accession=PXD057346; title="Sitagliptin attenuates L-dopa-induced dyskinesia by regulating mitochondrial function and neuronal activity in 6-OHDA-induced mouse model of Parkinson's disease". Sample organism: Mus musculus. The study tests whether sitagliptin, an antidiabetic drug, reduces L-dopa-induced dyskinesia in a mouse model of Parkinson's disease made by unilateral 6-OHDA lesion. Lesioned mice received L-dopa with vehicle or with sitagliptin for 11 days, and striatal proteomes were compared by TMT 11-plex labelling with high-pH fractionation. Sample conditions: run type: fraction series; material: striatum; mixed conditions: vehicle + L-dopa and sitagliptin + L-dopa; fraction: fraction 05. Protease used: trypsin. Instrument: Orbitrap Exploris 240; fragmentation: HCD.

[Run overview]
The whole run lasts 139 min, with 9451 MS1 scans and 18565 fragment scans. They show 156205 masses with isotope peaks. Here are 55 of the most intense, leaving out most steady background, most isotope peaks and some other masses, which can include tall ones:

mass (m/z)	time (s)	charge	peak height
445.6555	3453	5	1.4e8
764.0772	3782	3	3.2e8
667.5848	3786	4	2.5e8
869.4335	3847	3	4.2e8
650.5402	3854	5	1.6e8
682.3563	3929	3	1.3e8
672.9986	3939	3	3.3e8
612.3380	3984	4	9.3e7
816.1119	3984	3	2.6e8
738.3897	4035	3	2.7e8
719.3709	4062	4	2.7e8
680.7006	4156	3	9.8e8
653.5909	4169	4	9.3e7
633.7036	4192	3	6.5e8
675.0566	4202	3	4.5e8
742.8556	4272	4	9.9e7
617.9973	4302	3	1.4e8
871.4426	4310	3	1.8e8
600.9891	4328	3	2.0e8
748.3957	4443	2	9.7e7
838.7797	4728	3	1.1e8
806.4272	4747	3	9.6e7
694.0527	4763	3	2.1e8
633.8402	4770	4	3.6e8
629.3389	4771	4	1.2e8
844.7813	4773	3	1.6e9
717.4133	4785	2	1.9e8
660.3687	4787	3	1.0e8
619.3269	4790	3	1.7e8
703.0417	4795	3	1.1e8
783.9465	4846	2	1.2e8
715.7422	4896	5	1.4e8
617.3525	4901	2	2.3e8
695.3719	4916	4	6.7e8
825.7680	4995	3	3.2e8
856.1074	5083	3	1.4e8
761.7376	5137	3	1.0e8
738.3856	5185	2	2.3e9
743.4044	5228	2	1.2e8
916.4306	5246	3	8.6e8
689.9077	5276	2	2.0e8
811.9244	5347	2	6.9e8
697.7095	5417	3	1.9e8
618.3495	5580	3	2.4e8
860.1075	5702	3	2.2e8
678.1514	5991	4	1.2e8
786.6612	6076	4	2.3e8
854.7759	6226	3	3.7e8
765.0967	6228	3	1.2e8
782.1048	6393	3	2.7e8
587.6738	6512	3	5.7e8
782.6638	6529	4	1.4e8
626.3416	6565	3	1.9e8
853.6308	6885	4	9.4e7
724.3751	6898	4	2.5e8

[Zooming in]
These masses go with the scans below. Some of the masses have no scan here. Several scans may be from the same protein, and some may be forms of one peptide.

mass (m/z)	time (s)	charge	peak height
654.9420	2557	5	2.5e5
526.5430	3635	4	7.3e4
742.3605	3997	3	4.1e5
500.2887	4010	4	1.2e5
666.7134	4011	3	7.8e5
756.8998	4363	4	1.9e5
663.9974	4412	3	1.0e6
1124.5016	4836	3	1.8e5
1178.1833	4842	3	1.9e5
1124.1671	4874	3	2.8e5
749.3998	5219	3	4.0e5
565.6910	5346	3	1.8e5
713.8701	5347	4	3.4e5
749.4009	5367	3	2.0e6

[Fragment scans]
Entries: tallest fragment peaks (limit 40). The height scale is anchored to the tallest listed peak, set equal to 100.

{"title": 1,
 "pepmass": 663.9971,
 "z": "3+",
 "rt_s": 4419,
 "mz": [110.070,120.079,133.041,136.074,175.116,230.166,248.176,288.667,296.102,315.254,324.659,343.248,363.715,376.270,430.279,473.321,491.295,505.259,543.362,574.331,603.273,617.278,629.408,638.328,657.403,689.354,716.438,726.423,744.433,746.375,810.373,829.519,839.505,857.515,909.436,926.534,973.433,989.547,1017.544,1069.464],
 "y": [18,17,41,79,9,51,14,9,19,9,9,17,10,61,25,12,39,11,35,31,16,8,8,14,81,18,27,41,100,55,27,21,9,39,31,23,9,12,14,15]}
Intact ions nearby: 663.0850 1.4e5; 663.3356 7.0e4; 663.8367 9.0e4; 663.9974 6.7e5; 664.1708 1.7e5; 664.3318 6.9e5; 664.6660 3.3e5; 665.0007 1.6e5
Annotation: 376.270 [y1]; 491.295 [y2]; 638.328 [y3]; 810.373 [y5]; 973.433 [y6]; 343.248 [b1]; 430.279 [b2]; 543.362 [b3]; 657.403 [b4]; 744.433 [b5]; 857.515 [b6]; 1017.544 [b7]; 574.331 [y3-64]; 689.354 [y4-64]; 746.375 [y5-64]; 909.436 [y6-64]; 1069.464 [y7-64]; 726.423 [b5-18]; 839.505 [b6-18]; 315.254 [a1]; 629.408 [a4]; 716.438 [a5]; 829.519 [a6]; 989.547 [a7]; 133.041 [Imm-C(cam)]; 136.074 [Imm-Y]; 230.166 [cleaved tag]
First choice: (tmt)-ISLNSLC(cam)YGDM(ox)DK(tmt)
Match confidence: almost certain, 99%

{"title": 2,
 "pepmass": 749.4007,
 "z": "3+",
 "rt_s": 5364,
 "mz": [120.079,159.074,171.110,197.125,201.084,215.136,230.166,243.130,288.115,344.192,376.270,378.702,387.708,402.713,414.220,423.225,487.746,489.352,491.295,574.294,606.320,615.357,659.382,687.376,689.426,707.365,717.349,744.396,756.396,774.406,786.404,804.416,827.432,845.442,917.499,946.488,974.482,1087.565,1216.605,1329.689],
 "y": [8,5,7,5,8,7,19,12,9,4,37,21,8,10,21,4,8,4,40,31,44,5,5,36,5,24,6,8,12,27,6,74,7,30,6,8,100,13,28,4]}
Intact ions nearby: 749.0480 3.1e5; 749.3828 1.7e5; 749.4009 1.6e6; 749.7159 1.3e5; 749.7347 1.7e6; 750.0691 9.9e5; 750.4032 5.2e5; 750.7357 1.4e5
Annotation: 376.270 [y1]; 491.295 [y2]; 606.320 [y3]; 707.365 [y4]; 804.416 [y5]; 402.713 [y5^2+]; 917.499 [y6]; 574.294 [b3]; 687.376 [b4]; 774.406 [b5]; 845.442 [b6]; 974.482 [b7]; 1087.565 [b8]; 1216.605 [b9]; 1329.689 [b10]; 786.404 [y5-18]; 756.396 [b5-18]; 827.432 [b6-18]; 659.382 [a4]; 946.488 [a7]; 159.074 [internal SA]; 201.084 [internal AE]; 215.136 [internal EI-28]; 243.130 [internal EI]; 288.115 [internal SAE]; 230.166 [cleaved tag]
First choice: (tmt)-ESQISAEIELLPTN(deam)DK(tmt)
Match confidence: almost certain, 99%

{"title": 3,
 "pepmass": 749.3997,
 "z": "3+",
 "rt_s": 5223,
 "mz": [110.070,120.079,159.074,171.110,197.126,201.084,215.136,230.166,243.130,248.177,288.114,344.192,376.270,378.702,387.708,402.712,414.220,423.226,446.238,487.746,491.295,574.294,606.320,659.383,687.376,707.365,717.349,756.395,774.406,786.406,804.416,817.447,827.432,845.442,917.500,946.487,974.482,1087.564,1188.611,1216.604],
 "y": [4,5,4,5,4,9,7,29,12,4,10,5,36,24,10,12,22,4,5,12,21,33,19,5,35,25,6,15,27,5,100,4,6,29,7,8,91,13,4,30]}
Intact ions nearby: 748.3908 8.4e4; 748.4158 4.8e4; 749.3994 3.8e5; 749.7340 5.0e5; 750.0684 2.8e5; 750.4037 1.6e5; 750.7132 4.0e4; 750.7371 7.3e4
The same precursor as scan 2, but 2 min earlier. The peaks in common include that scan's b9, y1, y2, y3, y4, y5, y5^2+ and y6.
Annotation: 376.270 [y1]; 491.295 [y2]; 606.320 [y3]; 707.365 [y4]; 804.416 [y5]; 402.712 [y5^2+]; 917.500 [y6]; 446.238 [b2]; 574.294 [b3]; 687.376 [b4]; 774.406 [b5]; 845.442 [b6]; 974.482 [b7]; 1087.564 [b8]; 1216.604 [b9]; 786.406 [y5-18]; 756.395 [b5-18]; 827.432 [b6-18]; 659.383 [a4]; 817.447 [a6]; 946.487 [a7]; 1188.611 [a9]; 159.074 [internal SA]; 201.084 [internal AE]; 215.136 [internal EI-28]; 243.130 [internal EI]; 288.114 [internal SAE]; 230.166 [cleaved tag]
First choice: (tmt)-ESQISAEIELLPTN(deam)DK(tmt)
Match confidence: almost certain, 99%

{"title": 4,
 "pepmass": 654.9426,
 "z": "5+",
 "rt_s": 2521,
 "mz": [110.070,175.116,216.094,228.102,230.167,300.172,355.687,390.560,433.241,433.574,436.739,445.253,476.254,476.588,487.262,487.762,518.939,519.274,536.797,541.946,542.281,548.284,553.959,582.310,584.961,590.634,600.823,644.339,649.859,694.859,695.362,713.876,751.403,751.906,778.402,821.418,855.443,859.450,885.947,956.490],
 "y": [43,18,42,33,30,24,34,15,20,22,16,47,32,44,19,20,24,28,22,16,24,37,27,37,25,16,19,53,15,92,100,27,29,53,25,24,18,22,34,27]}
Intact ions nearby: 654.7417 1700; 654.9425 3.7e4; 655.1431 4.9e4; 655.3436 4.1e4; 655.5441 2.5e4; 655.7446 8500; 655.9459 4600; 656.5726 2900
Annotation: 175.116 [y1]; 436.739 [y7^2+]; 487.262 [y8^2+]; 536.797 [y9^2+]; 600.823 [y10^2+]; 644.339 [y11^2+]; 694.859 [y12^2+]; 751.403 [y13^2+]; 445.253 [b2]; 582.310 [b3]; 355.687 [b4^2+]; 433.241 [b7^3+]; 713.876 [b8^2+]; 476.254 [b8^3+]; 518.939 [b9^3+]; 821.418 [b10^2+]; 590.634 [b11^3+]; 855.443 [y7-17]; 956.490 [y8-17]; 216.094 [internal QS]; 110.070 [Imm-H]; 230.167 [cleaved tag]; 433.574 [b7^3+ isotope]; 476.588 [b8^3+ isotope]; 487.762 [y8^2+ isotope]; 519.274 [b9^3+ isotope]; 695.362 [y12^2+ isotope]
First choice: (tmt)-SQHQTK(tmt)EEQSQITSQVTGQIGWRR
Match confidence: almost certain, 99%

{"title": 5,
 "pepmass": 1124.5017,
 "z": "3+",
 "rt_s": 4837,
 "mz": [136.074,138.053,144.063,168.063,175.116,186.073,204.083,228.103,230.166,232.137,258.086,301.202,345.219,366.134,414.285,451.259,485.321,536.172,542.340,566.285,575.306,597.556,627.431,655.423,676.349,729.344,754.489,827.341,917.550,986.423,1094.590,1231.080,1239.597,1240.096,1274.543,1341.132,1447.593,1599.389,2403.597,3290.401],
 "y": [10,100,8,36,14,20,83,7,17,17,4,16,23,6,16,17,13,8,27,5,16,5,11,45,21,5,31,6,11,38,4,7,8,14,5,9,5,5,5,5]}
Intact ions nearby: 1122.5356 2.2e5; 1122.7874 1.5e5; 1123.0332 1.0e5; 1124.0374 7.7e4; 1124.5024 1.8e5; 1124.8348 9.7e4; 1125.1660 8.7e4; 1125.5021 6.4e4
Annotation: 175.116 [y1]; 451.259 [y3]; 566.285 [y4]; 729.344 [y5]; 986.423 [y7]; 1447.593 [y12]; 301.202 [b1]; 414.285 [b2]; 485.321 [b3]; 542.340 [b4]; 655.423 [b5]; 754.489 [b6]; 917.550 [b7]; 627.431 [a5]; 138.053 [HexNAc fragment oxonium]; 144.063 [HexNAc fragment oxonium]; 168.063 [HexNAc-2H2O oxonium]; 186.073 [HexNAc-H2O oxonium]; 204.083 [HexNAc oxonium]; 366.134 [HexHexNAc oxonium]; 1239.597 [Y0^2+]; 1341.132 [Y1^2+]; 258.086 [internal PC(cam)]; 536.172 [internal PC(cam)YD]; 136.074 [Imm-Y]; 230.166 [cleaved tag]; 1240.096 [Y0^2+ isotope]
First choice: (tmt)-ALAGLVYNSSGTEPC(cam)YDIYR carrying about 892 Da of N-glycan of unsettled composition, taking the precursor as the M+1 isotope peak
Match confidence: highly likely, 90%

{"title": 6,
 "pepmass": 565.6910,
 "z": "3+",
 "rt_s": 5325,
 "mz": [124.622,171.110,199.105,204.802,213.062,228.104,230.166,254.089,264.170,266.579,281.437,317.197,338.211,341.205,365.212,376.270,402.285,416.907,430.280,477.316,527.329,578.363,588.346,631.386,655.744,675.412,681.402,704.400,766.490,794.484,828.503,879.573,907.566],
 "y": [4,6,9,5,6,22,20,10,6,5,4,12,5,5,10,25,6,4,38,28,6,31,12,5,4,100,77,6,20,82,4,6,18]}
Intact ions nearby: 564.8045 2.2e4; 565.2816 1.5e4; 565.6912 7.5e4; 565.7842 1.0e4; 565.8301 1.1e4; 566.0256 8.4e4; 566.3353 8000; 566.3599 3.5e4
Annotation: 376.270 [y1]; 477.316 [y2]; 578.363 [y3]; 675.412 [y4]; 338.211 [y4^2+]; 317.197 [b1]; 430.280 [b2]; 527.329 [b3]; 681.402 [b5]; 794.484 [b6]; 907.566 [b7]; 402.285 [a2]; 766.490 [a6]; 879.573 [a7]; 171.110 [internal GL]; 199.105 [internal PT]; 365.212 [internal LPPG]; 230.166 [cleaved tag]
First choice: (tmt)-SLPPGLLLPTTK(tmt)
Match confidence: almost certain, 99%

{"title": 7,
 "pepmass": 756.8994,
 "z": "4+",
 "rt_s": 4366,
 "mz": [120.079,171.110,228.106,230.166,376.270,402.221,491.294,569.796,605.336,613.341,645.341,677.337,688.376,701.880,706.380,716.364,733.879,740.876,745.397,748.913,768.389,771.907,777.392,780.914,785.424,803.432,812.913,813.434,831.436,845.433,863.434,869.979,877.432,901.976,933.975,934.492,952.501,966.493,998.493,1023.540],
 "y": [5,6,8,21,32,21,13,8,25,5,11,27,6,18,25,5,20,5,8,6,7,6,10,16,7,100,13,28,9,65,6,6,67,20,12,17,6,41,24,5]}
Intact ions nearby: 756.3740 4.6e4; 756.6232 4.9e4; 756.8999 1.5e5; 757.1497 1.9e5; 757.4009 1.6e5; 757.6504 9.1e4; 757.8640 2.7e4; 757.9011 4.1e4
Annotation: 376.270 [y1]; 491.294 [y2]; 605.336 [y3]; 706.380 [y4]; 803.432 [y5]; 402.221 [y5^2+]; 569.796 [b6^2+]; 677.337 [b8^2+]; 733.879 [b9^2+]; 777.392 [b10^2+]; 812.913 [b11^2+]; 877.432 [b12^2+]; 933.975 [b13^2+]; 998.493 [b14^2+]; 688.376 [y4-18]; 785.424 [y5-18]; 768.389 [b10-18^2+]; 230.166 [cleaved tag]
First choice: (tmt)-M(ox)AGM(ox)K(tmt)ESQISAEIELLPTNDK(tmt)
Match confidence: almost certain, 99%

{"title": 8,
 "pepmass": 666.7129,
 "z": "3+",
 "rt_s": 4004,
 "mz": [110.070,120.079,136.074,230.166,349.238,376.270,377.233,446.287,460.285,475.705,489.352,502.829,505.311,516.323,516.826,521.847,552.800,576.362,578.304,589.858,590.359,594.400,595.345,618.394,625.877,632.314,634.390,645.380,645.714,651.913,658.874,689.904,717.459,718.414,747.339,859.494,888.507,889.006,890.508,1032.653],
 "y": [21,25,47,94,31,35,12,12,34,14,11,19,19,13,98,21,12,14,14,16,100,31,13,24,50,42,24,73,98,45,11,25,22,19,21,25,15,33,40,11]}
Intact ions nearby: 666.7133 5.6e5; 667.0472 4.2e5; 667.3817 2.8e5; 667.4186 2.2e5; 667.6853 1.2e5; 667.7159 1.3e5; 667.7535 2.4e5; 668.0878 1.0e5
Annotation: 376.270 [y1]; 505.311 [y2]; 618.394 [y3]; 717.459 [y4]; 594.400 [y6^2+]; 651.913 [y7^2+]; 377.233 [b1]; 632.314 [b4-64]; 747.339 [b5-64]; 349.238 [a1]; 645.380 [p-64^3+]; 120.079 [Imm-F]; 230.166 [cleaved tag]; 645.714 [p-64^3+ isotope]
First choice: (tmt)-FGM(ox)N(deam)DK(tmt)IVIEK(tmt)
Match confidence: almost certain, 98%

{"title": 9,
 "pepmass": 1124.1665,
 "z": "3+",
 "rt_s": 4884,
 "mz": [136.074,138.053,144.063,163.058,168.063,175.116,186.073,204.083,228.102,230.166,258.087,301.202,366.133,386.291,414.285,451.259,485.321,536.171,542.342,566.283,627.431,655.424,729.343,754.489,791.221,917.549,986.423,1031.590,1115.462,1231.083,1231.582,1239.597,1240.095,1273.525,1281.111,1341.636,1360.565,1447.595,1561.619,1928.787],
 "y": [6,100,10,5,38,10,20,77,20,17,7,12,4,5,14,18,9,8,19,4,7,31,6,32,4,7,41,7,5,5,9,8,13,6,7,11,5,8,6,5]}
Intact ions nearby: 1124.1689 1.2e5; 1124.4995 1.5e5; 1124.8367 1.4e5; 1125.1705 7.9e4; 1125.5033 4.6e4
Annotation: no ion series assigned
First choice: no peptide assigned

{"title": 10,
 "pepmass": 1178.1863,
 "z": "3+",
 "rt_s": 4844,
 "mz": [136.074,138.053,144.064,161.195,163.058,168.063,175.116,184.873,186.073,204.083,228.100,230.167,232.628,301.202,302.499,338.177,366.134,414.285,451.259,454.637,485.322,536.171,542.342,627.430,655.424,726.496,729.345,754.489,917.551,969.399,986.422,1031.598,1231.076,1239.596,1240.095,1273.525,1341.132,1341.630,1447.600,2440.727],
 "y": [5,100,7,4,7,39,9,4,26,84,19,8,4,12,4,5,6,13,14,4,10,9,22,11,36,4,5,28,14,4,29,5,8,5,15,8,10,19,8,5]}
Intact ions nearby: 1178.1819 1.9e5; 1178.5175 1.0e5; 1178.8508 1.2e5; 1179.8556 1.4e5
Annotation: 175.116 [y1]; 338.177 [y2]; 451.259 [y3]; 729.345 [y5]; 986.422 [y7]; 1447.600 [y12]; 301.202 [b1]; 414.285 [b2]; 485.322 [b3]; 542.342 [b4]; 655.424 [b5]; 754.489 [b6]; 917.551 [b7]; 1031.598 [b8]; 969.399 [y7-17]; 627.430 [a5]; 726.496 [a6]; 138.053 [HexNAc fragment oxonium]; 144.064 [HexNAc fragment oxonium]; 168.063 [HexNAc-2H2O oxonium]; 186.073 [HexNAc-H2O oxonium]; 204.083 [HexNAc oxonium]; 366.134 [HexHexNAc oxonium]; 1239.596 [Y0^2+]; 1341.132 [Y1^2+]; 536.171 [internal PC(cam)YD]; 136.074 [Imm-Y]; 230.167 [cleaved tag]; 1341.630 [Y1^2+ isotope]
First choice: (tmt)-ALAGLVYNSSGTEPC(cam)YDIYR carrying about 1054 Da of N-glycan of unsettled composition
Match confidence: highly likely, 90%

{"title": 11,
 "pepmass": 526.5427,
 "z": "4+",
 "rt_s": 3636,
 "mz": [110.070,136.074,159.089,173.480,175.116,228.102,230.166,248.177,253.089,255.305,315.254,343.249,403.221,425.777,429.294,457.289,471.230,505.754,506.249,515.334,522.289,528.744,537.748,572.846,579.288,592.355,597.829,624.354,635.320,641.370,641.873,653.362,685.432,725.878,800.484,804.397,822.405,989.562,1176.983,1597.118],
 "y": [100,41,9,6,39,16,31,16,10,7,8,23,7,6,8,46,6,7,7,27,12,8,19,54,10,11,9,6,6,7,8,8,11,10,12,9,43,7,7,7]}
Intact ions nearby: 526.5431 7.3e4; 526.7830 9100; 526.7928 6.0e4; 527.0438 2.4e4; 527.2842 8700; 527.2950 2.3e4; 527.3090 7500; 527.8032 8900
Annotation: 175.116 [y1]; 515.334 [y6^2+]; 572.846 [y7^2+]; 641.370 [y8^2+]; 343.249 [b1]; 457.289 [b2]; 822.405 [b5]; 537.748 [b7^2+]; 800.484 [y4-17]; 804.397 [b5-18]; 471.230 [b6-18^2+]; 528.744 [b7-18^2+]; 315.254 [a1]; 429.294 [a2]; 592.355 [a3]; 522.289 [p-17^4+]; 253.089 [internal DH]; 685.432 [internal DVIK(tmt)]; 110.070 [Imm-H]; 136.074 [Imm-Y]; 159.089 [Imm-W]; 230.166 [cleaved tag]; 641.873 [y8^2+ isotope]
First choice: (tmt)-LNYSDHDVIK(tmt)WVR
Match confidence: almost certain, 99%

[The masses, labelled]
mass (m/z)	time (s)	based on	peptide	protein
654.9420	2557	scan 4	(tmt)-SQHQTK(tmt)EEQSQITSQVTGQIGWRR	Ap2m1
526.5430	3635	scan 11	(tmt)-LNYSDHDVIK(tmt)WVR	Ap2m1
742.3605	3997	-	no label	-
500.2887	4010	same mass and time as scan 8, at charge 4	(tmt)-FGM(ox)N(deam)DK(tmt)IVIEK(tmt)	Ap2m1
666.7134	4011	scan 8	(tmt)-FGM(ox)N(deam)DK(tmt)IVIEK(tmt)	Ap2m1
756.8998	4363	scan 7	(tmt)-M(ox)AGM(ox)K(tmt)ESQISAEIELLPTNDK(tmt)	Ap2m1
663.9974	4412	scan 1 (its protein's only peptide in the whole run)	(tmt)-ISLNSLC(cam)YGDM(ox)DK(tmt)	Cpne3 (rests on one peptide)
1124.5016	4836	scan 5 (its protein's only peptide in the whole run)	(tmt)-ALAGLVYNSSGTEPC(cam)YDIYR, glycosylated (about 892 Da of glycan, composition uncertain), taking the precursor as the M+1 isotope peak	Dpp7 (rests on one peptide)
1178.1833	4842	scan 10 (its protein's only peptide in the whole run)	(tmt)-ALAGLVYNSSGTEPC(cam)YDIYR, glycosylated (about 1054 Da of glycan, composition uncertain)	Dpp7 (rests on one peptide)
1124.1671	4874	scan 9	no label	-
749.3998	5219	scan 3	(tmt)-ESQISAEIELLPTN(deam)DK(tmt)	Ap2m1
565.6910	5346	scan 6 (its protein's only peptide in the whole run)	(tmt)-SLPPGLLLPTTK(tmt)	Gp1ba (rests on one peptide)
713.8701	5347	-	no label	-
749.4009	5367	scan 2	(tmt)-ESQISAEIELLPTN(deam)DK(tmt)	Ap2m1

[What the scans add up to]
- Scans 2, 3, 4, 7, 8 and 11: 5 peptides of AP-2 complex subunit mu (Ap2m1, P84091). These scans cover residues 140-163, 214-224, 358-378 and 411-423 of its 435 residues.